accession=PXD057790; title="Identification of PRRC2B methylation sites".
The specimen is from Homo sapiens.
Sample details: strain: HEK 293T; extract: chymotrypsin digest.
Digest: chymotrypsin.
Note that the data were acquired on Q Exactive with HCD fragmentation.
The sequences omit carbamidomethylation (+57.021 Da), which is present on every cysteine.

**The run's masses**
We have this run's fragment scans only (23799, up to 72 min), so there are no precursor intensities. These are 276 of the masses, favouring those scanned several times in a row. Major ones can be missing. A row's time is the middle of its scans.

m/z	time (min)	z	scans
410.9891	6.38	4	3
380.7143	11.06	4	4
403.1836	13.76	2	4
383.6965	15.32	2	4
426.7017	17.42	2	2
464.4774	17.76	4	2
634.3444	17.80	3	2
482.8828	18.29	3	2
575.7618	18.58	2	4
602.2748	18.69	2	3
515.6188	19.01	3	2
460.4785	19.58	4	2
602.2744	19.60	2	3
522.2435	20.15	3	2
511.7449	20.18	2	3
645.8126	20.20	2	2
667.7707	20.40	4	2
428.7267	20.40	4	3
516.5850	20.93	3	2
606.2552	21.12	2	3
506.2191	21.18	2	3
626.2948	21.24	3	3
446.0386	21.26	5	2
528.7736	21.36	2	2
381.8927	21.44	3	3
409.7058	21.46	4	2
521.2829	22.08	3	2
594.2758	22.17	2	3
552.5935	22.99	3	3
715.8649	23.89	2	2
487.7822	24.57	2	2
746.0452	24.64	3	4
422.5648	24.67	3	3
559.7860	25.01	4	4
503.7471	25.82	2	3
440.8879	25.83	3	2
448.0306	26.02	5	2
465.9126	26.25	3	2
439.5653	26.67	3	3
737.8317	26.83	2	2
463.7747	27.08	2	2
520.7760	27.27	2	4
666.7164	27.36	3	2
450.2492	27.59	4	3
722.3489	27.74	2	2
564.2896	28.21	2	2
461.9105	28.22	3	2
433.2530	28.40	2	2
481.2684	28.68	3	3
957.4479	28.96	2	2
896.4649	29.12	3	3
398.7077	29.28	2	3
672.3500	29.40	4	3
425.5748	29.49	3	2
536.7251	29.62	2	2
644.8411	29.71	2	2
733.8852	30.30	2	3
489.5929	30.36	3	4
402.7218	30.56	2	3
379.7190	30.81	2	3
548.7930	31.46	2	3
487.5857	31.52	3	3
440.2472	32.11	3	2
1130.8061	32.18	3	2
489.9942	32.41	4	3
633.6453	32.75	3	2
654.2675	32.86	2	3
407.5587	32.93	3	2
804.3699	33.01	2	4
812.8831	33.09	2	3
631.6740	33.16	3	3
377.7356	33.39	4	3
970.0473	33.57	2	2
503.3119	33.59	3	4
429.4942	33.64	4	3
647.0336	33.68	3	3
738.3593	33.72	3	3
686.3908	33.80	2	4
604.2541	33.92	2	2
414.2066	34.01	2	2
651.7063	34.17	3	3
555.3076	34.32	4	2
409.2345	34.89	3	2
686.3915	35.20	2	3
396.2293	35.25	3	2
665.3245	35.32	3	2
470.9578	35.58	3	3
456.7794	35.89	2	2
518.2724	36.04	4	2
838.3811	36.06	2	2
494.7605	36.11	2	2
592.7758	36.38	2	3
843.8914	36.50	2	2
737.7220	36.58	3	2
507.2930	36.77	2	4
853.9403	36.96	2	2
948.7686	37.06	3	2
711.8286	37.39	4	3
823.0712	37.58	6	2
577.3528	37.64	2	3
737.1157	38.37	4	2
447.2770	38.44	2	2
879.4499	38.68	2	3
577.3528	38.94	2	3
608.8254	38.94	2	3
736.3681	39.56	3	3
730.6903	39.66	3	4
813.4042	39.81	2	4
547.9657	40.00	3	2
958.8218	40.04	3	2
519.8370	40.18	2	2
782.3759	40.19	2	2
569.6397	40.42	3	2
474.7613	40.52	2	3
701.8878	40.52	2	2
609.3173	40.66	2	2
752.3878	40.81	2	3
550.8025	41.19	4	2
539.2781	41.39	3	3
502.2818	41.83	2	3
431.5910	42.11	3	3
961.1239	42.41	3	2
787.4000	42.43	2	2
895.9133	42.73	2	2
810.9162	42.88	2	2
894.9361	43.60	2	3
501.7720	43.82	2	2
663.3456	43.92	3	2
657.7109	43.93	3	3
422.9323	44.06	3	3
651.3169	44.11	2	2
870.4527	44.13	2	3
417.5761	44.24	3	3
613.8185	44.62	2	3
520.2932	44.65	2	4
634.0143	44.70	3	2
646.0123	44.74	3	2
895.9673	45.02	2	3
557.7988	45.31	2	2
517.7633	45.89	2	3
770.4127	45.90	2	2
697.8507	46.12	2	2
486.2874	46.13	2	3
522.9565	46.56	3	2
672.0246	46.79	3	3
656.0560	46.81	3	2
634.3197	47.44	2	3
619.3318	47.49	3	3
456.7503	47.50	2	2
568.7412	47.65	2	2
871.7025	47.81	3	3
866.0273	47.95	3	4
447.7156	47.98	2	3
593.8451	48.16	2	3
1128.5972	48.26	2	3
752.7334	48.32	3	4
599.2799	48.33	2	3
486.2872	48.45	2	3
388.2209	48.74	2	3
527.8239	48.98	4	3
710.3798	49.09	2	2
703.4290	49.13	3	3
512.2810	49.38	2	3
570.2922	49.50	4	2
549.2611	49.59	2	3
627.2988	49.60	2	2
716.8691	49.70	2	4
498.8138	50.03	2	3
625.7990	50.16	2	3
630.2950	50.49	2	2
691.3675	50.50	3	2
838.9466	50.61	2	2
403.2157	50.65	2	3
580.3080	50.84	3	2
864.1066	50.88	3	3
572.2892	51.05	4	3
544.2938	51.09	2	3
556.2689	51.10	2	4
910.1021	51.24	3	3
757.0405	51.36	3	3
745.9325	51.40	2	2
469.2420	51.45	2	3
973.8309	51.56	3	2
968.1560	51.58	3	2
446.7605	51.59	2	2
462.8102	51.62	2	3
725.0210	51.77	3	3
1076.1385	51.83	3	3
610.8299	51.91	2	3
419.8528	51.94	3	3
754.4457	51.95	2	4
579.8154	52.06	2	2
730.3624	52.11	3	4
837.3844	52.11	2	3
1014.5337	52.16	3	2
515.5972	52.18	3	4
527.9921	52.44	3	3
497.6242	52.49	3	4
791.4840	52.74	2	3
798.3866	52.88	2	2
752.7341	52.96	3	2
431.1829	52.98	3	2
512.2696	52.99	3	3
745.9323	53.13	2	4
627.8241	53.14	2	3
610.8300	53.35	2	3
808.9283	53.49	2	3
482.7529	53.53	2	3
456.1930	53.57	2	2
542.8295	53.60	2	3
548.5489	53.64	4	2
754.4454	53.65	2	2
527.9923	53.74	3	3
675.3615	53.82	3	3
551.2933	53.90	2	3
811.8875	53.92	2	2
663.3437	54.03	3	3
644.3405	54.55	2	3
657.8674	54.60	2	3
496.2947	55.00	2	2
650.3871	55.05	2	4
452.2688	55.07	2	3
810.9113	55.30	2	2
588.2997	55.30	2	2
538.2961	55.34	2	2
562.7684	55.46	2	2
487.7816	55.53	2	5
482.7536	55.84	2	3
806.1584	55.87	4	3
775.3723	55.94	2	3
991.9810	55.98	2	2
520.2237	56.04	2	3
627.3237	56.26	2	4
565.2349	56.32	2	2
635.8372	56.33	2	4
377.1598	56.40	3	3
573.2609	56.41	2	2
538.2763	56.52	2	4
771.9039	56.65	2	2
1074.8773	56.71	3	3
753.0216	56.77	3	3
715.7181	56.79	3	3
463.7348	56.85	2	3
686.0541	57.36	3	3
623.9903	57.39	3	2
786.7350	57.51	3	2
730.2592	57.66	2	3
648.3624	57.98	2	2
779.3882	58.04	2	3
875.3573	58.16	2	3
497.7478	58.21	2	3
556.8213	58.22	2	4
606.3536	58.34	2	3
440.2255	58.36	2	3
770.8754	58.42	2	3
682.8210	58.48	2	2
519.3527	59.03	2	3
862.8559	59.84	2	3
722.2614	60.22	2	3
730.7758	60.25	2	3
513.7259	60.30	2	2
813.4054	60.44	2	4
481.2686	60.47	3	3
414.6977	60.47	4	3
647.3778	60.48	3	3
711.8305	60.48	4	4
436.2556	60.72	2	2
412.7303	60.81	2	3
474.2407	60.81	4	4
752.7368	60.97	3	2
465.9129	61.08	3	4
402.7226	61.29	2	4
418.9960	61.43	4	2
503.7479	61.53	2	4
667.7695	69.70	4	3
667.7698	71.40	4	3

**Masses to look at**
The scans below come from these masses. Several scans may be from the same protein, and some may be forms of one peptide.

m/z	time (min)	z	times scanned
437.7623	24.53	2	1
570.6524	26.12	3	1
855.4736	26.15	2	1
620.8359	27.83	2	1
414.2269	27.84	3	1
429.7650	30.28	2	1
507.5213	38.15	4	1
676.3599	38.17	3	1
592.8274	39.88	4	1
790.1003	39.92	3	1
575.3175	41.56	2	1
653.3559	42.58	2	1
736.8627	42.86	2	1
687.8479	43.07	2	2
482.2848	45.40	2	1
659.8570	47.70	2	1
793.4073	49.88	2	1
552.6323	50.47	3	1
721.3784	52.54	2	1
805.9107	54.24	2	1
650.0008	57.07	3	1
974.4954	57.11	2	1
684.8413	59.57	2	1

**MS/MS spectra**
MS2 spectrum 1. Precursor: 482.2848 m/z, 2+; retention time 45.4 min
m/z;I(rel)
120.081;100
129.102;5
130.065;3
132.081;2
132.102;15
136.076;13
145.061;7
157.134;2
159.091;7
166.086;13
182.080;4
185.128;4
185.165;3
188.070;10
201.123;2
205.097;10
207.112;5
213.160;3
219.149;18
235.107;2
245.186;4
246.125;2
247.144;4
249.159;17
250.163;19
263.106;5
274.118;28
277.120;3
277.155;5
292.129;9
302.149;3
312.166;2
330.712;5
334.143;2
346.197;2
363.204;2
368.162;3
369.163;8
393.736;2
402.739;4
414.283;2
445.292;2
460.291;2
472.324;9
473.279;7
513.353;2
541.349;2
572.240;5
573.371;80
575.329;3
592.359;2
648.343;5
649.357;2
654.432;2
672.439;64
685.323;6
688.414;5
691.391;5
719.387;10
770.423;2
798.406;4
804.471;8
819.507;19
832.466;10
Proposed peptides:
1. GSFVTRALL: 99%
Protein: Eukaryotic translation initiation factor 3 subunit H (EIF3H, O15372)
Peak identities: 132.102 -> y1 +L | 245.186 -> y2 +L | 472.324 -> y4 +RA | 573.371 -> y5 +T | 672.439 -> y6 +V | 819.507 -> y7 +F | 145.061 -> b2 +GS | 292.129 -> b3 +F | 648.343 -> b6 +VTR | 719.387 -> b7 +A | 832.466 -> b8 +L | 654.432 -> y6-H2O | 274.118 -> b3-H2O | 691.391 -> a7 | 804.471 -> a8 | 473.279 -> p-H2O++ | 157.134 -> AL-CO internal | 185.128 -> AL internal | 201.123 -> VT internal | 207.112 -> SF-CO internal | 219.149 -> FV-CO internal | 235.107 -> SF internal | 247.144 -> FV internal | 120.081 -> immonium F

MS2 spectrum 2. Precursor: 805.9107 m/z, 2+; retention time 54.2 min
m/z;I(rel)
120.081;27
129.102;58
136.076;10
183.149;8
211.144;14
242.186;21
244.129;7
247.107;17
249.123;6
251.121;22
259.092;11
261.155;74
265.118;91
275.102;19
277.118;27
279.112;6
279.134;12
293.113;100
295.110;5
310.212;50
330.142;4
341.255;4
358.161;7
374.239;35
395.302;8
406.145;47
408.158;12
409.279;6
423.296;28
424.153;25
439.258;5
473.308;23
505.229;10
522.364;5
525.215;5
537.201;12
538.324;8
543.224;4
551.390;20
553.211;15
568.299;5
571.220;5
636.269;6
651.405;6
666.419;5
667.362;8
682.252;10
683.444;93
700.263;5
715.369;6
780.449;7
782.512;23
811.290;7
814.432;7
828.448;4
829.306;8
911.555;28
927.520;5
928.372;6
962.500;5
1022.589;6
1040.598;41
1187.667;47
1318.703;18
Proposed peptides:
1. EYMFEEVPIVIKN: 99%
Protein: Eukaryotic translation initiation factor 3 subunit H (EIF3H, O15372)
Peak identities: 261.155 -> y2 +KN | 374.239 -> y3 +I | 473.308 -> y4 +V | 683.444 -> y6 +PI | 782.512 -> y7 +V | 911.555 -> y8 +E | 1040.598 -> y9 +E | 1187.667 -> y10 +F | 1318.703 -> y11 +M | 293.113 -> b2 +EY | 424.153 -> b3 +M | 571.220 -> b4 +F | 700.263 -> b5 +E | 829.306 -> b6 +E | 928.372 -> b7 +V | 244.129 -> y2-NH3 | 666.419 -> y6-NH3 | 1022.589 -> y9-H2O | 275.102 -> b2-H2O | 406.145 -> b3-H2O | 553.211 -> b4-H2O | 682.252 -> b5-H2O | 811.290 -> b6-H2O | 265.118 -> a2 | 543.224 -> a4 | 183.149 -> PI-CO internal | 211.144 -> PI internal | 242.186 -> IK internal | 249.123 -> FE-CO internal | 259.092 -> EE internal | 277.118 -> FE internal | 295.110 -> YM internal | 310.212 -> VPI internal | 341.255 -> VIK internal | 358.161 -> EEV internal | 408.158 -> MFE internal | 409.279 -> VPIV internal | 423.296 -> PIVI internal | 439.258 -> EVPI internal | 505.229 -> FEEV internal | 537.201 -> MFEE internal | 551.390 -> PIVIK internal | 120.081 -> immonium F | 136.076 -> immonium Y

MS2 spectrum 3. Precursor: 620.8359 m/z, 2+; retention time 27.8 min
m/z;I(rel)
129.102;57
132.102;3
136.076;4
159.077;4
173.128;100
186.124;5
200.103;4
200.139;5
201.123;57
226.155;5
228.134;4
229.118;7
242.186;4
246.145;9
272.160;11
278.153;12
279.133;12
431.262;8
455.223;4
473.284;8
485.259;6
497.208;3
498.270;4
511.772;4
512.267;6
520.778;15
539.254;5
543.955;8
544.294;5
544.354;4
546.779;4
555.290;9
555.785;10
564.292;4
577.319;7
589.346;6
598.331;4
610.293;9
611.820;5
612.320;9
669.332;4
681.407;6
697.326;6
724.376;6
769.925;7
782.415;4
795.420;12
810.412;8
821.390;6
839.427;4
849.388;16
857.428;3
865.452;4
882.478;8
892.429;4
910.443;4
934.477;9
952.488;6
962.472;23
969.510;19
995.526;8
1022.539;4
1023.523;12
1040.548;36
Proposed peptides:
1. SLASSNHLGKNL: 99%
Protein: Eukaryotic translation initiation factor 3 subunit H (EIF3H, O15372)
Peak identities: 132.102 -> y1 +L | 246.145 -> y2 +N | 431.262 -> y4 +GK | 681.407 -> y6 +HL | 882.478 -> y8 +SN | 969.510 -> y9 +S | 485.259 -> y9++ | 1040.548 -> y10 +A | 520.778 -> y10++ | 577.319 -> y11++ +L | 201.123 -> b2 +SL | 272.160 -> b3 +A | 697.326 -> b7 | 810.412 -> b8 +L | 995.526 -> b10 +GK | 498.270 -> b10++ | 555.290 -> b11++ +N | 228.134 -> y2-H2O | 229.118 -> y2-NH3 | 865.452 -> y8-NH3 | 952.488 -> y9-NH3 | 1022.539 -> y10-H2O | 1023.523 -> y10-NH3 | 511.772 -> y10-H2O++ | 512.267 -> y10-NH3++ | 546.779 -> b11-NH3++ | 173.128 -> a2 | 669.332 -> a7 | 782.415 -> a8 | 612.320 -> p-NH3++ | 159.077 -> AS internal | 186.124 -> GK internal

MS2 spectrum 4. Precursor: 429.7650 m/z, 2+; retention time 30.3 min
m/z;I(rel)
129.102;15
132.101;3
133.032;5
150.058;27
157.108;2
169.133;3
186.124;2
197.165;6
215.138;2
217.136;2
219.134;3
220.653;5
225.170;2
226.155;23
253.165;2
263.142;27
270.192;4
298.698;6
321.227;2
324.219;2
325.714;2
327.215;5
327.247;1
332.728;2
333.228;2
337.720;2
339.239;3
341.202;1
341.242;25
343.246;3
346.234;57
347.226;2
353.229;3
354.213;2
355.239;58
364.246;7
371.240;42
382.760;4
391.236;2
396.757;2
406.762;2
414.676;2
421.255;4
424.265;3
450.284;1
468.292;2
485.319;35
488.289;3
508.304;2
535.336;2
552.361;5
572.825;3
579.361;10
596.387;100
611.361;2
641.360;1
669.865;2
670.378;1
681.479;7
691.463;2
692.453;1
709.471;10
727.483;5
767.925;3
Proposed peptides:
1. RLTPKLM: 99%
Protein: Eukaryotic translation initiation factor 3 subunit H (EIF3H, O15372)
Peak identities: 150.058 -> y1 +M | 263.142 -> y2 +L | 391.236 -> y3 +K | 488.289 -> y4 +P | 270.192 -> b2 +RL | 371.240 -> b3 +T | 468.292 -> b4 +P | 596.387 -> b5 +K | 298.698 -> b5++ | 709.471 -> b6 +L | 355.239 -> b6++ | 253.165 -> b2-NH3 | 353.229 -> b3-H2O | 354.213 -> b3-NH3 | 450.284 -> b4-H2O | 579.361 -> b5-NH3 | 691.463 -> b6-H2O | 346.234 -> b6-H2O++ | 343.246 -> a3 | 681.479 -> a6 | 421.255 -> p-NH3++ | 215.138 -> LT internal | 226.155 -> PK internal | 339.239 -> PKL internal

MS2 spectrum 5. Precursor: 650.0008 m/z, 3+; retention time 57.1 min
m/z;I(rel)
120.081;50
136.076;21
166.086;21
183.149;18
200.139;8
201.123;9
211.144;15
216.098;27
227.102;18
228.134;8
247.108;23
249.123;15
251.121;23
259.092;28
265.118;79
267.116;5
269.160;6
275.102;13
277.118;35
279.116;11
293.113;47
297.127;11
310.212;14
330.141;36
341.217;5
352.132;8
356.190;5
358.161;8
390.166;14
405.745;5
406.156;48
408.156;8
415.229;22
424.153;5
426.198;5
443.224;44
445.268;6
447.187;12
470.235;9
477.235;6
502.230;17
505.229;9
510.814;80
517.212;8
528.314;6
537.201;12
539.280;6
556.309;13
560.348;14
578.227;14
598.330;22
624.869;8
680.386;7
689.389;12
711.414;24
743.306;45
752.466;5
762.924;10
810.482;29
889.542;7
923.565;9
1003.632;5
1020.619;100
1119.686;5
Relative to scan 2, this peptide measures about 337.17 Da heavier. The peaks in common include that scan's b2 and b3. Moved by the same mass: that scan's y2 to 598.330 (y5 here), y3 to 711.414 (y6 here), y4 to 810.482 (y7 here), y6 to 1020.619 (y9 here), y7 to 1119.686 (y10 here).
Proposed peptides:
1. EYMFEEVPIVIKNSHL: 99%
Protein: Eukaryotic translation initiation factor 3 subunit H (EIF3H, O15372)
Peak identities: 269.160 -> y2 +HL | 356.190 -> y3 +S | 470.235 -> y4 +N | 598.330 -> y5 +K | 711.414 -> y6 +I | 810.482 -> y7 +V | 405.745 -> y7++ | 923.565 -> y8 +I | 1020.619 -> y9 +P | 510.814 -> y9++ | 1119.686 -> y10 +V | 560.348 -> y10++ | 624.869 -> y11++ +E | 689.389 -> y12++ +E | 762.924 -> y13++ +F | 293.113 -> b2 +EY | 424.153 -> b3 +M | 680.386 -> y12-H2O++ | 275.102 -> b2-H2O | 265.118 -> a2 | 183.149 -> PI-CO internal | 211.144 -> PI internal | 249.123 -> FE-CO internal | 251.121 -> MF-CO internal | 259.092 -> EE internal | 277.118 -> FE internal | 279.116 -> MF internal | 310.212 -> VPI internal | 358.161 -> EEV internal | 408.156 -> MFE internal | 505.229 -> FEEV internal | 537.201 -> MFEE internal | 120.081 -> immonium F | 136.076 -> immonium Y
Likely co-fragmented peptide: SQNIIPEYGMF/2 at m/z 649.81, with 166.086 -> y1 | 216.098 -> b2 | 297.127 -> y2 | 330.141 -> b3 | 443.224 -> b4 | 517.212 -> y4 | 556.309 -> b5 | 743.306 -> y6

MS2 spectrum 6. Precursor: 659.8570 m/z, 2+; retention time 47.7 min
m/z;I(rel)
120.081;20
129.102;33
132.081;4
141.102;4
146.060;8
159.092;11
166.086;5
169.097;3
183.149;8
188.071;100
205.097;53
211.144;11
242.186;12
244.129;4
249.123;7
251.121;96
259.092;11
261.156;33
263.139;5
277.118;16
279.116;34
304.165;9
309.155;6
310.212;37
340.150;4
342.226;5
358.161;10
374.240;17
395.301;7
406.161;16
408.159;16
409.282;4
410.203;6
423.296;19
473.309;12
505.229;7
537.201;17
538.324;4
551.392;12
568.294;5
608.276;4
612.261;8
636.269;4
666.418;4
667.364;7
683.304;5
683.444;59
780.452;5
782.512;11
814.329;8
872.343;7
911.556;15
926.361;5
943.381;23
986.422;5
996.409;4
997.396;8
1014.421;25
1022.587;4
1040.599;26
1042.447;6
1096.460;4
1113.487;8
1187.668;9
Compared with scan 2, this peptide measures about 292.11 Da lighter. Shared peaks include scan 2's y2, y3, y4, y6, y7, y8, y9 and y10. Moved by the same mass: that scan's b4 to 279.116 (b2 here), b5 to 408.159 (b3 here), b6 to 537.201 (b4 here), b7 to 636.269 (b5 here).
Proposed peptides:
1. MFEEVPIVIKN: 99%
Protein: Eukaryotic translation initiation factor 3 subunit H (EIF3H, O15372)
Peak identities: 261.156 -> y2 +KN | 374.240 -> y3 +I | 473.309 -> y4 +V | 683.444 -> y6 +PI | 342.226 -> y6++ | 782.512 -> y7 +V | 911.556 -> y8 +E | 1040.599 -> y9 +E | 1187.668 -> y10 +F | 279.116 -> b2 +MF | 408.159 -> b3 +E | 537.201 -> b4 +E | 636.269 -> b5 +V | 244.129 -> y2-NH3 | 666.418 -> y6-NH3 | 1022.587 -> y9-H2O | 251.121 -> a2 | 608.276 -> a5 | 183.149 -> PI-CO internal | 211.144 -> PI internal | 242.186 -> IK internal | 249.123 -> FE-CO internal | 259.092 -> EE internal | 277.118 -> FE internal | 310.212 -> VPI internal | 340.150 -> EEV-H2O internal | 358.161 -> EEV internal | 406.161 -> FEE internal | 409.282 -> VPIV internal | 423.296 -> PIVI internal | 505.229 -> FEEV internal | 551.392 -> PIVIK internal | 120.081 -> immonium F

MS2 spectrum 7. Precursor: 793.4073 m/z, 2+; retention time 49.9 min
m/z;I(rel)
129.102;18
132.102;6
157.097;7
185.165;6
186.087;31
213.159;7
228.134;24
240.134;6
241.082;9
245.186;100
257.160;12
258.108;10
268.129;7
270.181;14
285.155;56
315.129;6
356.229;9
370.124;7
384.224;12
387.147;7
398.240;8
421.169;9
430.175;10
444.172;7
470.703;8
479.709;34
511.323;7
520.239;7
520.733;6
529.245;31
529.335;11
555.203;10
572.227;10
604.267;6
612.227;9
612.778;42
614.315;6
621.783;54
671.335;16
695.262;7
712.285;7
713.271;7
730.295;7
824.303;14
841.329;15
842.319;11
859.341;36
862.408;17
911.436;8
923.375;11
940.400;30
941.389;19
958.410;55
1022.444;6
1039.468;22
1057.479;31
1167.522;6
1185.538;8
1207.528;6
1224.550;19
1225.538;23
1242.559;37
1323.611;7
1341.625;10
Proposed peptides:
1. QEEGQGTEVVQGVLL: 99%
Protein: Eukaryotic translation initiation factor 3 subunit H (EIF3H, O15372)
Peak identities: 132.102 -> y1 +L | 245.186 -> y2 +L | 529.335 -> y5 +QGV | 258.108 -> b2 +QE | 387.147 -> b3 +E | 444.172 -> b4 +G | 572.227 -> b5 +Q | 730.295 -> b7 +GT | 859.341 -> b8 +E | 958.410 -> b9 +V | 1057.479 -> b10 +V | 1185.538 -> b11 +Q | 1242.559 -> b12 +G | 1341.625 -> b13 +V | 241.082 -> b2-NH3 | 370.124 -> b3-NH3 | 555.203 -> b5-NH3 | 612.227 -> b6-NH3 | 712.285 -> b7-H2O | 713.271 -> b7-NH3 | 841.329 -> b8-H2O | 842.319 -> b8-NH3 | 940.400 -> b9-H2O | 941.389 -> b9-NH3 | 1039.468 -> b10-H2O | 1167.522 -> b11-H2O | 1224.550 -> b12-H2O | 1225.538 -> b12-NH3 | 1323.611 -> b13-H2O | 129.102 -> GV-CO internal | 157.097 -> GV internal | 185.165 -> VL-CO internal | 186.087 -> GQ internal | 213.159 -> VL internal | 228.134 -> VQ internal | 270.181 -> GVL internal | 285.155 -> VQG internal | 315.129 -> EGQ internal | 384.224 -> VVQG internal | 398.240 -> QGVL internal

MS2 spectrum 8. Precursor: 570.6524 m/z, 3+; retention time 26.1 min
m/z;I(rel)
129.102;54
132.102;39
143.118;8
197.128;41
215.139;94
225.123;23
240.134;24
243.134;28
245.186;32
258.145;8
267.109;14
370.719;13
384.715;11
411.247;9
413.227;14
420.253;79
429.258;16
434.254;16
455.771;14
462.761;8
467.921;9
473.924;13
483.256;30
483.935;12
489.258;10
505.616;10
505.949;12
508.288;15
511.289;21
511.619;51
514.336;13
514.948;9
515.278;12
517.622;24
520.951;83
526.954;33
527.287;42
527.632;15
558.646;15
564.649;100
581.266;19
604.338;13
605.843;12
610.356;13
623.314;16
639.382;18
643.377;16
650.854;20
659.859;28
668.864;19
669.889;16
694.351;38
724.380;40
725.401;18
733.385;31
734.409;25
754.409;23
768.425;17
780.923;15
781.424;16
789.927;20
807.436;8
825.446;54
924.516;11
Proposed peptides:
1. ELEKKSAVADKHELL: 99%
Protein: Eukaryotic translation initiation factor 3 subunit H (EIF3H, O15372)
Peak identities: 132.102 -> y1 +L | 245.186 -> y2 +L | 511.289 -> y4 +HE | 639.382 -> y5 +K | 754.409 -> y6 +D | 825.446 -> y7 +A | 413.227 -> y7++ | 924.516 -> y8 +V | 462.761 -> y8++ | 605.843 -> y11++ +KSA | 669.889 -> y12++ +K | 734.409 -> y13++ +E | 243.134 -> b2 +EL | 668.864 -> b12++ | 733.385 -> b13++ +E | 789.927 -> b14++ +L | 807.436 -> y7-H2O | 725.401 -> y13-H2O++ | 225.123 -> b2-H2O | 610.356 -> b5-H2O | 768.425 -> b7-H2O | 384.715 -> b7-H2O++ | 434.254 -> b8-H2O++ | 527.287 -> b10-H2O++ | 659.859 -> b12-H2O++ | 724.380 -> b13-H2O++ | 780.923 -> b14-H2O++ | 215.139 -> a2 | 564.649 -> p-H2O+++ | 240.134 -> EK-H2O internal | 258.145 -> EK internal | 267.109 -> HE internal | 508.288 -> KHEL internal | 781.424 -> b14-H2O++ iso1

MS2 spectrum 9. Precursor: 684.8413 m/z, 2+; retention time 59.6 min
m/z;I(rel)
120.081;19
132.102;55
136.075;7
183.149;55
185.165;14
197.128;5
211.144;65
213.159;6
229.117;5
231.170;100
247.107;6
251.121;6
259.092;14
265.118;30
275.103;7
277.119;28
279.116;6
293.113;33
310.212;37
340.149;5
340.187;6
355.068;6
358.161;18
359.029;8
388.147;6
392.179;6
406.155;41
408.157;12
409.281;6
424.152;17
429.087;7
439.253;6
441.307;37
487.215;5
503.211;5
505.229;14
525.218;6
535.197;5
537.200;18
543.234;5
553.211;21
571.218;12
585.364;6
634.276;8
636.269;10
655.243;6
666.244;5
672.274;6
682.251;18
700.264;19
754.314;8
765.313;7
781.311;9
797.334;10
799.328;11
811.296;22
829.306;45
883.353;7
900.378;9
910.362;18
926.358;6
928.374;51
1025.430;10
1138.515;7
Relative to scan 2, the neutral mass is about 242.14 Da lighter. The peaks in common include that scan's b2, b3, b4, b5, b6 and b7. Moved by the same mass: that scan's y3 to 132.102 (y1 here), y4 to 231.170 (y2 here), y6 to 441.307 (y4 here).
Proposed peptides:
1. EYMFEEVPIVI: 99%
Protein: Eukaryotic translation initiation factor 3 subunit H (EIF3H, O15372)
Peak identities: 132.102 -> y1 +I | 231.170 -> y2 +V | 441.307 -> y4 +PI | 293.113 -> b2 +EY | 424.152 -> b3 +M | 571.218 -> b4 +F | 700.264 -> b5 +E | 829.306 -> b6 +E | 928.374 -> b7 +V | 1025.430 -> b8 +P | 1138.515 -> b9 +I | 213.159 -> y2-H2O | 275.103 -> b2-H2O | 553.211 -> b4-H2O | 682.251 -> b5-H2O | 811.296 -> b6-H2O | 910.362 -> b7-H2O | 265.118 -> a2 | 672.274 -> a5 | 900.378 -> a7 | 183.149 -> PI-CO internal | 197.128 -> VP internal | 211.144 -> PI internal | 229.117 -> EV internal | 251.121 -> MF-CO internal | 259.092 -> EE internal | 277.119 -> FE internal | 279.116 -> MF internal | 310.212 -> VPI internal | 340.149 -> EEV-H2O internal | 358.161 -> EEV internal | 408.157 -> MFE internal | 409.281 -> VPIV internal | 439.253 -> EVPI internal | 505.229 -> FEEV internal | 537.200 -> MFEE internal | 120.081 -> immonium F | 136.075 -> immonium Y

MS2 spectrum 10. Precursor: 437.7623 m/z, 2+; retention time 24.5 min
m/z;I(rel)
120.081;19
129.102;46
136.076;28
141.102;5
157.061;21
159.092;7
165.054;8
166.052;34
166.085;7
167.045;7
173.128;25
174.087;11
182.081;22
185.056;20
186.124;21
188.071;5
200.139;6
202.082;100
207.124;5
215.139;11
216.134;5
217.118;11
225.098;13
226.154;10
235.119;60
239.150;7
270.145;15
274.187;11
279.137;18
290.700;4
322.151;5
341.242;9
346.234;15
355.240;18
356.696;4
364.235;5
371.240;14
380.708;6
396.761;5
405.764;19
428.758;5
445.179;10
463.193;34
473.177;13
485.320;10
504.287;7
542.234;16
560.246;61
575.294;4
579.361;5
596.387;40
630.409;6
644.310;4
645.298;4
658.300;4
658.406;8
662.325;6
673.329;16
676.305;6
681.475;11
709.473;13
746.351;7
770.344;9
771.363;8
Relative to scan 4, this peptide measures about 15.99 Da heavier. Recurring here: that scan's b3, b5, b6 and b6++. Shifted by that mass: scan 4's y1 to 166.052, y2 to 279.137, y4 to 504.287.
Proposed peptides:
1. RLTPKLM[Oxidation]: 90%
Protein: Eukaryotic translation initiation factor 3 subunit H (EIF3H, O15372)
Peak identities: 166.052 -> y1 +M[Oxidation] | 279.137 -> y2 +L | 504.287 -> y4 +PK | 371.240 -> b3 +RLT | 596.387 -> b5 +PK | 709.473 -> b6 +L | 355.240 -> b6++ | 215.139 -> y2-CH4SO | 579.361 -> b5-NH3 | 346.234 -> b6-H2O++ | 681.475 -> a6 | 405.764 -> p-CH4SO++ | 428.758 -> p-H2O++

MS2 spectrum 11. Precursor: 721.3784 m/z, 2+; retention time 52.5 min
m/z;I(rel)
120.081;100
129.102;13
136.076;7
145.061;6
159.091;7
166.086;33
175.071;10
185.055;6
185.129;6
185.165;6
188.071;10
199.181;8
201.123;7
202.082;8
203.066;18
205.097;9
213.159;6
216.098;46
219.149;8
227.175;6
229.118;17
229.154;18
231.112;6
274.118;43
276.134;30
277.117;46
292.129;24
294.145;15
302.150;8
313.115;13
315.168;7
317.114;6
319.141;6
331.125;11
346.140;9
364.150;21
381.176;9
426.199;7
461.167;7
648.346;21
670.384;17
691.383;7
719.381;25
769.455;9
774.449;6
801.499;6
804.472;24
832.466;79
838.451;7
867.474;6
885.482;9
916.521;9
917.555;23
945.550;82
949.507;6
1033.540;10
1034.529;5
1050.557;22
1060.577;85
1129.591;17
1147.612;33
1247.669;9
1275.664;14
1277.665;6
Proposed peptides:
1. GSFVTRALLDSQF as its M+1 isotope: 99%
Protein: Eukaryotic translation initiation factor 3 subunit H (EIF3H, O15372)
Peak identities: 166.086 -> y1 +F | 294.145 -> y2 +Q | 381.176 -> y3 +S | 949.507 -> y8 | 1050.557 -> y9 +T | 145.061 -> b2 +GS | 292.129 -> b3 +F | 648.346 -> b6 +VTR | 719.381 -> b7 +A | 832.466 -> b8 +L | 945.550 -> b9 +L | 1060.577 -> b10 +D | 1147.612 -> b11 +S | 1275.664 -> b12 +Q | 276.134 -> y2-H2O | 277.117 -> y2-NH3 | 364.150 -> y3-NH3 | 274.118 -> b3-H2O | 1129.591 -> b11-H2O | 691.383 -> a7 | 804.472 -> a8 | 917.555 -> a9 | 1247.669 -> a12 | 175.071 -> DS-CO internal | 185.055 -> DS-H2O internal | 185.129 -> AL internal | 199.181 -> LL-CO internal | 201.123 -> VT internal | 203.066 -> DS internal | 216.098 -> SQ internal | 227.175 -> LL internal | 229.118 -> LD internal | 313.115 -> DSQ-H2O internal | 331.125 -> DSQ internal | 120.081 -> immonium F

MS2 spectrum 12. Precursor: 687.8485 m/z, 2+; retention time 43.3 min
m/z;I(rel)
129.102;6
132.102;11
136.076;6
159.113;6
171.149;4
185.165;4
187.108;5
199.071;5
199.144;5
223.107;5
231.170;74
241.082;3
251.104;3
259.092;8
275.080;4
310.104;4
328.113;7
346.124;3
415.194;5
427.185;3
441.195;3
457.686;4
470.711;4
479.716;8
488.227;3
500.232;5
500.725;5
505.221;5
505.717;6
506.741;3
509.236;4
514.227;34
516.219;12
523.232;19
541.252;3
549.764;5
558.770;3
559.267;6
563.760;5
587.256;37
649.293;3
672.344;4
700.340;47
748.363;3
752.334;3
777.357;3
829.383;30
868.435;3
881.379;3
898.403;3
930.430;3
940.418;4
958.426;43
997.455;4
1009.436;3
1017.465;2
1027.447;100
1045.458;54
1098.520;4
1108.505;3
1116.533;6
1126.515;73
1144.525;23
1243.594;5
Proposed peptides:
1. SYQHAIEESVVL: 99%
Protein: Eukaryotic translation initiation factor 3 subunit H (EIF3H, O15372)
Peak identities: 132.102 -> y1 +L | 231.170 -> y2 +V | 251.104 -> b2 +SY | 516.219 -> b4 +QH | 587.256 -> b5 +A | 700.340 -> b6 +I | 829.383 -> b7 +E | 415.194 -> b7++ | 958.426 -> b8 +E | 479.716 -> b8++ | 1045.458 -> b9 +S | 523.232 -> b9++ | 1144.525 -> b10 +V | 1243.594 -> b11 +V | 940.418 -> b8-H2O | 470.711 -> b8-H2O++ | 1027.447 -> b9-H2O | 514.227 -> b9-H2O++ | 1126.515 -> b10-H2O | 563.760 -> b10-H2O++ | 223.107 -> a2 | 488.227 -> a4 | 672.344 -> a6 | 930.430 -> a8 | 1017.465 -> a9 | 1116.533 -> a10 | 159.113 -> SV-CO internal | 171.149 -> VV-CO internal | 187.108 -> SV internal | 199.144 -> VV internal | 241.082 -> EE-H2O internal | 259.092 -> EE internal | 328.113 -> EES-H2O internal | 346.124 -> EES internal | 136.076 -> immonium Y

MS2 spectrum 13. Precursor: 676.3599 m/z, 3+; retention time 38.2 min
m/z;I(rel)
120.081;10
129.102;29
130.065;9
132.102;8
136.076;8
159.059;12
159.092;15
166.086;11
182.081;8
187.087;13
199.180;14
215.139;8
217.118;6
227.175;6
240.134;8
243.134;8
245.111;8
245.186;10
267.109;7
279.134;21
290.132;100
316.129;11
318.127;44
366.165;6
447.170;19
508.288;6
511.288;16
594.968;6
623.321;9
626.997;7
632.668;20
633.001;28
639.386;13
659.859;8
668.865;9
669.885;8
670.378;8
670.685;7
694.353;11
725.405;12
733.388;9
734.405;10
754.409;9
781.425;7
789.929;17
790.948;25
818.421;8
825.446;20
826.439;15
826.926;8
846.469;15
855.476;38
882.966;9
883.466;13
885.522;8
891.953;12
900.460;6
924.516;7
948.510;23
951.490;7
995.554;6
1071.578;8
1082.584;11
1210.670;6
Against scan 8, this peptide measures about 317.12 Da heavier. Shared peaks include scan 8's y2, y4, y5, y6, y7, y8, y12++ and y13++. Shifted by that mass, divided by the ion's charge: scan 8's b13++ to 891.953 (b15++ here).
Proposed peptides:
1. MWELEKKSAVADKHELL: 99%
Protein: Eukaryotic translation initiation factor 3 subunit H (EIF3H, O15372)
Peak identities: 132.102 -> y1 +L | 245.186 -> y2 +L | 511.288 -> y4 +HE | 639.386 -> y5 +K | 754.409 -> y6 +D | 825.446 -> y7 +A | 924.516 -> y8 +V | 995.554 -> y9 +A | 1082.584 -> y10 +S | 1210.670 -> y11 +K | 669.885 -> y12++ +K | 734.405 -> y13++ +E | 790.948 -> y14++ +L | 855.476 -> y15++ +E | 948.510 -> y16++ +W | 318.127 -> b2 +MW | 447.170 -> b3 +E | 891.953 -> b15++ | 227.175 -> y2-H2O | 725.405 -> y13-H2O++ | 846.469 -> y15-H2O++ | 818.421 -> b14-H2O++ | 290.132 -> a2 | 670.685 -> p-NH3+++ | 215.139 -> EL-CO internal | 243.134 -> EL internal | 267.109 -> HE internal | 316.129 -> WE internal | 508.288 -> KHEL internal | 159.092 -> immonium W

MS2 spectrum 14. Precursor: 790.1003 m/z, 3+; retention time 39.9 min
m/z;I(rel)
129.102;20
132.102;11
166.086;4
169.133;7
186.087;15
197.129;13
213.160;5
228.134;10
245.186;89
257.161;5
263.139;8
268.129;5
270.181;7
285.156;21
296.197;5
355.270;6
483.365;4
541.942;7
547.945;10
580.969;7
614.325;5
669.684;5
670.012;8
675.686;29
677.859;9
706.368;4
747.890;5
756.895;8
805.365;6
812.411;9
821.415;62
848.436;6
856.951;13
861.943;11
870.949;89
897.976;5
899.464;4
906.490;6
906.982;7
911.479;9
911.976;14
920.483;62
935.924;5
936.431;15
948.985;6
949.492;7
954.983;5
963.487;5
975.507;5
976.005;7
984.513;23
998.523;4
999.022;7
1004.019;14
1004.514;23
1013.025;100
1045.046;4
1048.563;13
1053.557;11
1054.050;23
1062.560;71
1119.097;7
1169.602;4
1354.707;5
Relative to scan 7, this peptide measures about 782.48 Da heavier. The peaks in common include that scan's y1 and y2. Shifted by that mass: scan 7's b5 to 1354.707 (b11 here).
Proposed peptides:
1. KIIKHYQEEGQGTEVVQGVLL: 99%
Protein: Eukaryotic translation initiation factor 3 subunit H (EIF3H, O15372)
Peak identities: 132.102 -> y1 +L | 245.186 -> y2 +L | 355.270 -> b3 +KII | 483.365 -> b4 +K | 1354.707 -> b11 | 677.859 -> b11++ | 706.368 -> b12++ +G | 756.895 -> b13++ +T | 821.415 -> b14++ +E | 870.949 -> b15++ +V | 920.483 -> b16++ +V | 984.513 -> b17++ +Q | 1013.025 -> b18++ +G | 1062.560 -> b19++ +V | 1119.097 -> b20++ +L | 169.133 -> b3-H2O++ | 747.890 -> b13-H2O++ | 812.411 -> b14-H2O++ | 861.943 -> b15-H2O++ | 911.479 -> b16-H2O++ | 911.976 -> b16-NH3++ | 975.507 -> b17-H2O++ | 976.005 -> b17-NH3++ | 1004.019 -> b18-H2O++ | 1004.514 -> b18-NH3++ | 1053.557 -> b19-H2O++ | 1054.050 -> b19-NH3++ | 186.087 -> GQ internal | 213.160 -> VL internal | 228.134 -> VQ internal | 270.181 -> GVL internal | 285.156 -> VQG internal

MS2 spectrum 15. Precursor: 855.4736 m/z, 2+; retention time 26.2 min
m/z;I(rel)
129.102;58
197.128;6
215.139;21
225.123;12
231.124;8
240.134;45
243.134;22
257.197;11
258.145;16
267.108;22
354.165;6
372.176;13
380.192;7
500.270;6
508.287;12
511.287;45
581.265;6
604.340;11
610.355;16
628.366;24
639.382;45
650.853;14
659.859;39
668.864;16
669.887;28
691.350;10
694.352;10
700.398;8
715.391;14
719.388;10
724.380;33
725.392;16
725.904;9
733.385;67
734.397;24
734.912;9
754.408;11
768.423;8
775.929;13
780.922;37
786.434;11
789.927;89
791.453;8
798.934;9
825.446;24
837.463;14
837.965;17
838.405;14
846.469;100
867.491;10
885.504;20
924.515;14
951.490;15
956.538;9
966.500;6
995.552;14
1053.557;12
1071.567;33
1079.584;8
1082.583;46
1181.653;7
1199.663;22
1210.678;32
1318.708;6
The same neutral mass as scan 8, at another charge and at about the same time. The peaks in common include that scan's b13++, b14++, y4, y5, y6, y7, y8 and y12++.
Proposed peptides:
1. ELEKKSAVADKHELL: 99%
Protein: Eukaryotic translation initiation factor 3 subunit H (EIF3H, O15372)
Peak identities: 511.287 -> y4 | 639.382 -> y5 +K | 754.408 -> y6 +D | 825.446 -> y7 +A | 924.515 -> y8 +V | 995.552 -> y9 +A | 1082.583 -> y10 +S | 1210.678 -> y11 +K | 669.887 -> y12++ +K | 243.134 -> b2 +EL | 372.176 -> b3 +E | 500.270 -> b4 +K | 628.366 -> b5 +K | 715.391 -> b6 +S | 786.434 -> b7 +A | 885.504 -> b8 +V | 956.538 -> b9 +A | 1071.567 -> b10 +D | 1199.663 -> b11 +K | 668.864 -> b12++ +H | 733.385 -> b13++ +E | 789.927 -> b14++ +L | 725.904 -> y13-NH3++ | 225.123 -> b2-H2O | 354.165 -> b3-H2O | 610.355 -> b5-H2O | 768.423 -> b7-H2O | 867.491 -> b8-H2O | 1053.557 -> b10-H2O | 1181.653 -> b11-H2O | 1318.708 -> b12-H2O | 659.859 -> b12-H2O++ | 724.380 -> b13-H2O++ | 780.922 -> b14-H2O++ | 215.139 -> a2 | 846.469 -> p-H2O++ | 240.134 -> EK-H2O internal | 257.197 -> KK internal | 258.145 -> EK internal | 267.108 -> HE internal | 380.192 -> HEL internal | 508.287 -> KHEL internal

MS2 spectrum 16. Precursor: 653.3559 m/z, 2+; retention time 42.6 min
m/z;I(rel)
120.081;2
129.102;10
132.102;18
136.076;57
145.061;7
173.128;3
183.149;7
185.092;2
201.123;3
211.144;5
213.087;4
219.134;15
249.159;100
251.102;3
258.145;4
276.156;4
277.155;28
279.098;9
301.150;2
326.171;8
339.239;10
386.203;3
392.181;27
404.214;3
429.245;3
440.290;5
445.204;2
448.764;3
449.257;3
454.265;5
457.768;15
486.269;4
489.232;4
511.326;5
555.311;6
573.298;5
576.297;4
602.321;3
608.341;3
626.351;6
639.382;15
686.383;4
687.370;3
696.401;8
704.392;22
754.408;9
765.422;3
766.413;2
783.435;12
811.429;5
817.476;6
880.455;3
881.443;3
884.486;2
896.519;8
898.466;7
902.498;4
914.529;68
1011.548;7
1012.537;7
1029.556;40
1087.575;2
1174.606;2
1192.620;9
Proposed peptides:
1. IYDPIKTAQGSL: 99%
Protein: Eukaryotic translation initiation factor 3 subunit H (EIF3H, O15372)
Peak identities: 132.102 -> y1 +L | 219.134 -> y2 +S | 276.156 -> y3 +G | 404.214 -> y4 +Q | 576.297 -> y6 +TA | 704.392 -> y7 +K | 817.476 -> y8 +I | 914.529 -> y9 +P | 457.768 -> y9++ | 1029.556 -> y10 +D | 1192.620 -> y11 +Y | 277.155 -> b2 +IY | 392.181 -> b3 +D | 489.232 -> b4 +P | 602.321 -> b5 +I | 902.498 -> b8 +KTA | 1087.575 -> b10 +QG | 1174.606 -> b11 +S | 201.123 -> y2-H2O | 258.145 -> y3-H2O | 386.203 -> y4-H2O | 686.383 -> y7-H2O | 687.370 -> y7-NH3 | 896.519 -> y9-H2O | 448.764 -> y9-H2O++ | 449.257 -> y9-NH3++ | 1011.548 -> y10-H2O | 884.486 -> b8-H2O | 1012.537 -> b9-H2O | 249.159 -> a2 | 145.061 -> GS internal | 183.149 -> PI-CO internal | 185.092 -> DP-CO internal | 211.144 -> PI internal | 213.087 -> DP internal | 251.102 -> YD-CO internal | 279.098 -> YD internal | 301.150 -> TAQ internal | 326.171 -> DPI internal | 339.239 -> PIK internal | 429.245 -> KTAQ internal | 440.290 -> PIKT internal | 454.265 -> DPIK internal | 511.326 -> PIKTA internal | 639.382 -> PIKTAQ internal | 136.076 -> immonium Y

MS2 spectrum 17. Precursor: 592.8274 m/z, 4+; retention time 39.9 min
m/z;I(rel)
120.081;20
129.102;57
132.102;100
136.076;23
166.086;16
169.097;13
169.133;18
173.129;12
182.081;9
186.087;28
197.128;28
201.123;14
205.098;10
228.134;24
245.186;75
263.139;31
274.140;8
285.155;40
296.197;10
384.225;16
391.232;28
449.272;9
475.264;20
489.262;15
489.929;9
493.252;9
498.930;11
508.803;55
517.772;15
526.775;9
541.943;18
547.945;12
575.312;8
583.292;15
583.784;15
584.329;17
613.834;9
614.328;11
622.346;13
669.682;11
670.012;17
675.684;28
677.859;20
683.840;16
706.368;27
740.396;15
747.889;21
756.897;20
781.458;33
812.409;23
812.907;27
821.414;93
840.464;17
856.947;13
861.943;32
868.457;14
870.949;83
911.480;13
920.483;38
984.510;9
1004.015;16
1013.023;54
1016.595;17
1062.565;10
The same neutral mass as scan 14, in a different charge state and at about the same time. Recurring here: that scan's b14++, b15++, b16++, b17++, b18++, b19++, y1 and y2.
Proposed peptides:
1. KIIKHYQEEGQGTEVVQGVLL: 99%
Protein: Eukaryotic translation initiation factor 3 subunit H (EIF3H, O15372)
Peak identities: 132.102 -> y1 +L | 245.186 -> y2 +L | 613.834 -> b10++ | 677.859 -> b11++ +Q | 706.368 -> b12++ +G | 756.897 -> b13++ +T | 821.414 -> b14++ +E | 547.945 -> b14+++ | 870.949 -> b15++ +V | 920.483 -> b16++ +V | 984.510 -> b17++ +Q | 1013.023 -> b18++ +G | 675.684 -> b18+++ | 1062.565 -> b19++ +V | 169.133 -> b3-H2O++ | 747.889 -> b13-H2O++ | 812.409 -> b14-H2O++ | 812.907 -> b14-NH3++ | 861.943 -> b15-H2O++ | 911.480 -> b16-H2O++ | 1004.015 -> b18-H2O++ | 186.087 -> GQ internal | 228.134 -> VQ internal | 285.155 -> VQG internal | 384.225 -> VVQG internal | 136.076 -> immonium Y

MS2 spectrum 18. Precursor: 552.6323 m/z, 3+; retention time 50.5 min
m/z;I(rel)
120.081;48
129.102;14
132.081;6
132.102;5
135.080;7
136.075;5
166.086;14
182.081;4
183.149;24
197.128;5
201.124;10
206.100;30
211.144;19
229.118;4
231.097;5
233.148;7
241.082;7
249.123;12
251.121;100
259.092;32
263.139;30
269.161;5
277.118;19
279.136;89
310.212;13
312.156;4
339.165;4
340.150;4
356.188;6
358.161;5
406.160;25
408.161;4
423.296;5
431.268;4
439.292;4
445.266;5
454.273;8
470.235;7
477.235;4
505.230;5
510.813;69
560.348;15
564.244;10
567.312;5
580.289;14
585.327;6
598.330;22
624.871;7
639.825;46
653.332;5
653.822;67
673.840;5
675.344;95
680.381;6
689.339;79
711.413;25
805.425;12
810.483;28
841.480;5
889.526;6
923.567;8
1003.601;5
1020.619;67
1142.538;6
Relative to scan 5, this peptide measures about 292.11 Da lighter. Recurring here: scan 5's y5, y6, y7, y8, y9, y9++, y10++ and y11++.
Proposed peptides:
1. MFEEVPIVIKNSHL: 99%
Protein: Eukaryotic translation initiation factor 3 subunit H (EIF3H, O15372)
Peak identities: 132.102 -> y1 +L | 269.161 -> y2 +H | 356.188 -> y3 +S | 470.235 -> y4 +N | 598.330 -> y5 +K | 711.413 -> y6 +I | 810.483 -> y7 +V | 923.567 -> y8 +I | 1020.619 -> y9 +P | 510.813 -> y9++ | 560.348 -> y10++ +V | 624.871 -> y11++ +E | 408.161 -> b3 +MFE | 1003.601 -> y9-NH3 | 680.381 -> y12-H2O++ | 251.121 -> a2 | 310.212 -> VPI internal | 340.150 -> EEV-H2O internal | 358.161 -> EEV internal | 406.160 -> FEE internal | 423.296 -> PIVI internal | 505.230 -> FEEV internal | 120.081 -> immonium F

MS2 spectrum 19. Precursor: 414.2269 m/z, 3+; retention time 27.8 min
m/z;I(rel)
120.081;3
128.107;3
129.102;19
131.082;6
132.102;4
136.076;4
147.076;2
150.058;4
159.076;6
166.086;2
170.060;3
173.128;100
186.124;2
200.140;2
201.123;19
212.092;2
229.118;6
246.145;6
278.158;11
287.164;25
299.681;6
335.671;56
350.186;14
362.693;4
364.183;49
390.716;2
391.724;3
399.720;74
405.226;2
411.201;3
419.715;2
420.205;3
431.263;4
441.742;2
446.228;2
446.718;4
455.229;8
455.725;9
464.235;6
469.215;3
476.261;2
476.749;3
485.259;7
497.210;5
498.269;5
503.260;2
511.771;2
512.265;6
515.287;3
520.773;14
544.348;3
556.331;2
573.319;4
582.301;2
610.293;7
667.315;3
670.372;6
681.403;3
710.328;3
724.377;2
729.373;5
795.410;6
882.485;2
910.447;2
The same neutral mass as scan 3, at another charge and at about the same time. Shared peaks include scan 3's b10++, y1, y2, y4, y6, y8, y9++ and y10++.
Proposed peptides:
1. SLASSNHLGKNL: 99%
Protein: Eukaryotic translation initiation factor 3 subunit H (EIF3H, O15372)
Peak identities: 132.102 -> y1 +L | 246.145 -> y2 +N | 431.263 -> y4 +GK | 544.348 -> y5 +L | 681.403 -> y6 +H | 882.485 -> y8 +SN | 441.742 -> y8++ | 485.259 -> y9++ +S | 520.773 -> y10++ +A | 201.123 -> b2 +SL | 446.228 -> b5 +ASS | 498.269 -> b10++ | 229.118 -> y2-NH3 | 476.261 -> y9-H2O++ | 476.749 -> y9-NH3++ | 511.771 -> y10-H2O++ | 512.265 -> y10-NH3++ | 173.128 -> a2

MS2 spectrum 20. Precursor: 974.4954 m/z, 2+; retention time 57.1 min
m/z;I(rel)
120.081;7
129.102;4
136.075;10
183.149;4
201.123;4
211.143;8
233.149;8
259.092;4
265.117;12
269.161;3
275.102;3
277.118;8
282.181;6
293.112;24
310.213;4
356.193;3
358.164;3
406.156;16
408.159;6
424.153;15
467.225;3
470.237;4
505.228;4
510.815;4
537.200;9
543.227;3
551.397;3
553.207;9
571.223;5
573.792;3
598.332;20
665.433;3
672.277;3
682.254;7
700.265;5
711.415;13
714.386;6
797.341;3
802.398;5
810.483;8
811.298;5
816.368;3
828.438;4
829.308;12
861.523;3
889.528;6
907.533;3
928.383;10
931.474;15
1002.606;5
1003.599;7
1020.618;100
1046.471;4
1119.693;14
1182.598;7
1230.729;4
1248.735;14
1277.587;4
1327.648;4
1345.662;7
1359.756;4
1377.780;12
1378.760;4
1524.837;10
Same neutral mass as scan 5, in a different charge state and at about the same time. Recurring here: scan 5's y3, y4, y5, y6, y7, y9, y9++ and y10.
Proposed peptides:
1. EYMFEEVPIVIKNSHL: 99%
Protein: Eukaryotic translation initiation factor 3 subunit H (EIF3H, O15372)
Peak identities: 269.161 -> y2 +HL | 356.193 -> y3 +S | 470.237 -> y4 +N | 598.332 -> y5 +K | 711.415 -> y6 +I | 810.483 -> y7 +V | 1020.618 -> y9 +PI | 510.815 -> y9++ | 1119.693 -> y10 +V | 1248.735 -> y11 +E | 1377.780 -> y12 +E | 1524.837 -> y13 +F | 828.438 -> y14++ +M | 293.112 -> b2 +EY | 424.153 -> b3 +M | 571.223 -> b4 +F | 700.265 -> b5 +E | 829.308 -> b6 +E | 928.383 -> b7 +V | 1002.606 -> y9-H2O | 1003.599 -> y9-NH3 | 1230.729 -> y11-H2O | 1359.756 -> y12-H2O | 275.102 -> b2-H2O | 553.207 -> b4-H2O | 682.254 -> b5-H2O | 811.298 -> b6-H2O | 265.117 -> a2 | 543.227 -> a4 | 183.149 -> PI-CO internal | 211.143 -> PI internal | 259.092 -> EE internal | 277.118 -> FE internal | 310.213 -> VPI internal | 358.164 -> EEV internal | 408.159 -> MFE internal | 505.228 -> FEEV internal | 537.200 -> MFEE internal | 665.433 -> PIVIKN internal | 120.081 -> immonium F | 136.075 -> immonium Y

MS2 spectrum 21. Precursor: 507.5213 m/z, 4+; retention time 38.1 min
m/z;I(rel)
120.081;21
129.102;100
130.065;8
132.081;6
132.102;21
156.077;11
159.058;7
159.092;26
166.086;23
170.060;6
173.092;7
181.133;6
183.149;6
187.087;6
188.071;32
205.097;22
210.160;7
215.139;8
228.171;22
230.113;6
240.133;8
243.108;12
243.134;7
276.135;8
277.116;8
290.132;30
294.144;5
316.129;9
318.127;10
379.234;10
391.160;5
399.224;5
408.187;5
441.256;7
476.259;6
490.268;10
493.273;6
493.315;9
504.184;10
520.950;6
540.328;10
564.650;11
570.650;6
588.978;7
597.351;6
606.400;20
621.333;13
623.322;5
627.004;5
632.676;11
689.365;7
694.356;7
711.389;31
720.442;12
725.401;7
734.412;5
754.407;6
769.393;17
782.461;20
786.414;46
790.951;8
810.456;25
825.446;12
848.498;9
Same neutral mass as scan 13, in a different charge state and at about the same time. Shared peaks include scan 13's b2, y1, y6, y7, y13++ and y14++.
Proposed peptides:
1. MWELEKKSAVADKHELL: 90%
Protein: Eukaryotic translation initiation factor 3 subunit H (EIF3H, O15372)
Peak identities: 132.102 -> y1 +L | 754.407 -> y6 | 825.446 -> y7 +A | 734.412 -> y13++ | 790.951 -> y14++ +L | 570.650 -> y15+++ +E | 632.676 -> y16+++ +W | 318.127 -> b2 +MW | 493.273 -> y4-H2O | 725.401 -> y13-H2O++ | 290.132 -> a2 | 159.092 -> immonium W
Likely co-fragmented peptide: KVPPAINQF/2 at m/z 507.29, with 166.086 -> y1 | 228.171 -> b2 | 294.144 -> y2 | 408.187 -> y3 | 493.315 -> b5 | 606.400 -> b6 | 689.365 -> y6 | 720.442 -> b7 | 786.414 -> y7 | 848.498 -> b8

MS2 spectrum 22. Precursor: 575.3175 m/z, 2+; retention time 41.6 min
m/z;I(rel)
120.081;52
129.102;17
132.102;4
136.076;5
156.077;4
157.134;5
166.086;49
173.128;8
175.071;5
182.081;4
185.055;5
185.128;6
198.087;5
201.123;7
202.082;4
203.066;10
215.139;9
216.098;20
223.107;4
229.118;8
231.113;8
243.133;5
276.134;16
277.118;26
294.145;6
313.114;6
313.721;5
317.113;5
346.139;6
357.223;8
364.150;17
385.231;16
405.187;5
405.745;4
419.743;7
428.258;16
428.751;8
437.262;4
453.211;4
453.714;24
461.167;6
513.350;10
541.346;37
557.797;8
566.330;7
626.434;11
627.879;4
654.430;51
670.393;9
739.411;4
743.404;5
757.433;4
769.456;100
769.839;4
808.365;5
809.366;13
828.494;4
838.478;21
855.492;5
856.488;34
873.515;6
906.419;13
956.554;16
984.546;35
Proposed peptides:
1. VTRALLDSQF: 99%
Protein: Eukaryotic translation initiation factor 3 subunit H (EIF3H, O15372)
Peak identities: 166.086 -> y1 +F | 294.145 -> y2 +Q | 201.123 -> b2 +VT | 357.223 -> b3 +R | 428.258 -> b4 +A | 541.346 -> b5 +L | 654.430 -> b6 +L | 769.456 -> b7 +D | 385.231 -> b7++ | 856.488 -> b8 +S | 428.751 -> b8++ | 984.546 -> b9 +Q | 276.134 -> y2-H2O | 277.118 -> y2-NH3 | 364.150 -> y3-NH3 | 838.478 -> b8-H2O | 419.743 -> b8-H2O++ | 173.128 -> a2 | 513.350 -> a5 | 626.434 -> a6 | 828.494 -> a8 | 956.554 -> a9 | 157.134 -> AL-CO internal | 175.071 -> DS-CO internal | 185.055 -> DS-H2O internal | 185.128 -> AL internal | 198.087 -> SQ-H2O internal | 203.066 -> DS internal | 216.098 -> SQ internal | 229.118 -> LD internal | 120.081 -> immonium F

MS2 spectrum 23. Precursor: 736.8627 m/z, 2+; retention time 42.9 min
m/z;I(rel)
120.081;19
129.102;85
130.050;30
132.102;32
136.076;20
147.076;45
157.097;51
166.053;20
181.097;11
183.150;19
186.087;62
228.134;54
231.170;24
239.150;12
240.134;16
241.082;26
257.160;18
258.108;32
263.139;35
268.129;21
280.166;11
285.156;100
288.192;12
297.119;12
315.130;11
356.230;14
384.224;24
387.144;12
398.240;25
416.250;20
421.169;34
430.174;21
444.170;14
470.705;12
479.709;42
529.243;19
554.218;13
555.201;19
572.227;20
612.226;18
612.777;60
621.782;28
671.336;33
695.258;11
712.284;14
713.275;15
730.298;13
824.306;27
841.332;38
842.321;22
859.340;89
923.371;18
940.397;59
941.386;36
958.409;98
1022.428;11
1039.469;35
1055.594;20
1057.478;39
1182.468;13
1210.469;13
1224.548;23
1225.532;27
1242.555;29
Against scan 7, this peptide measures about 113.09 Da lighter. The peaks in common include that scan's b4, b5, b7, b8, b9, b10, b12 and y1. Moved by the same mass: scan 7's y5 to 416.250 (y4 here).
Proposed peptides:
1. QEEGQGTEVVQGVL: 99%
Protein: Eukaryotic translation initiation factor 3 subunit H (EIF3H, O15372)
Peak identities: 132.102 -> y1 +L | 231.170 -> y2 +V | 288.192 -> y3 +G | 416.250 -> y4 +Q | 258.108 -> b2 +QE | 387.144 -> b3 +E | 444.170 -> b4 +G | 572.227 -> b5 +Q | 730.298 -> b7 +GT | 859.340 -> b8 +E | 958.409 -> b9 +V | 1057.478 -> b10 +V | 1242.555 -> b12 +QG | 398.240 -> y4-H2O | 241.082 -> b2-NH3 | 554.218 -> b5-H2O | 555.201 -> b5-NH3 | 612.226 -> b6-NH3 | 712.284 -> b7-H2O | 713.275 -> b7-NH3 | 841.332 -> b8-H2O | 842.321 -> b8-NH3 | 940.397 -> b9-H2O | 941.386 -> b9-NH3 | 1039.469 -> b10-H2O | 1224.548 -> b12-H2O | 1225.532 -> b12-NH3 | 129.102 -> GV-CO internal | 157.097 -> GV internal | 186.087 -> GQ internal | 228.134 -> VQ internal | 285.156 -> VQG internal | 297.119 -> EGQ-H2O internal | 315.130 -> EGQ internal | 384.224 -> VVQG internal

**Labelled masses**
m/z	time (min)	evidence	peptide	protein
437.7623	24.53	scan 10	RLTPKLM[Oxidation]	EIF3H
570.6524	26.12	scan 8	ELEKKSAVADKHELL	EIF3H
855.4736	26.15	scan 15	ELEKKSAVADKHELL	EIF3H
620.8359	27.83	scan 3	SLASSNHLGKNL	EIF3H
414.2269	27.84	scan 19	SLASSNHLGKNL	EIF3H
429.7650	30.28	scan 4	RLTPKLM	EIF3H
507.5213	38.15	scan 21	MWELEKKSAVADKHELL	EIF3H
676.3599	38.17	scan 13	MWELEKKSAVADKHELL	EIF3H
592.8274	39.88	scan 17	KIIKHYQEEGQGTEVVQGVLL	EIF3H
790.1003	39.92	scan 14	KIIKHYQEEGQGTEVVQGVLL	EIF3H
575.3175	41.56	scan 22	VTRALLDSQF	EIF3H
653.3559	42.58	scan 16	IYDPIKTAQGSL	EIF3H
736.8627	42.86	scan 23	QEEGQGTEVVQGVL	EIF3H
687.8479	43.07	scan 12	SYQHAIEESVVL	EIF3H
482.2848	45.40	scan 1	GSFVTRALL	EIF3H
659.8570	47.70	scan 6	MFEEVPIVIKN	EIF3H
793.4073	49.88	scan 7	QEEGQGTEVVQGVLL	EIF3H
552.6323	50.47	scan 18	MFEEVPIVIKNSHL	EIF3H
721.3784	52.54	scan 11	GSFVTRALLDSQF as its M+1 isotope	EIF3H
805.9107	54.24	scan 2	EYMFEEVPIVIKN	EIF3H
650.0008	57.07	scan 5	EYMFEEVPIVIKNSHL	EIF3H
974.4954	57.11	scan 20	EYMFEEVPIVIKNSHL	EIF3H
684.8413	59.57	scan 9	EYMFEEVPIVI	EIF3H

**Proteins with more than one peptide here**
- Scans 1, 2, 3, 4, 5, 6, 7, 8, 9, 10, 11, 12, 13, 14, 15, 16, 17, 18, 19, 20, 21, 22 and 23: 17 peptides of Eukaryotic translation initiation factor 3 subunit H (EIF3H, O15372). These scans cover residues 48-68, 126-162, 168-174, 195-210 and 215-243 of its 352 residues.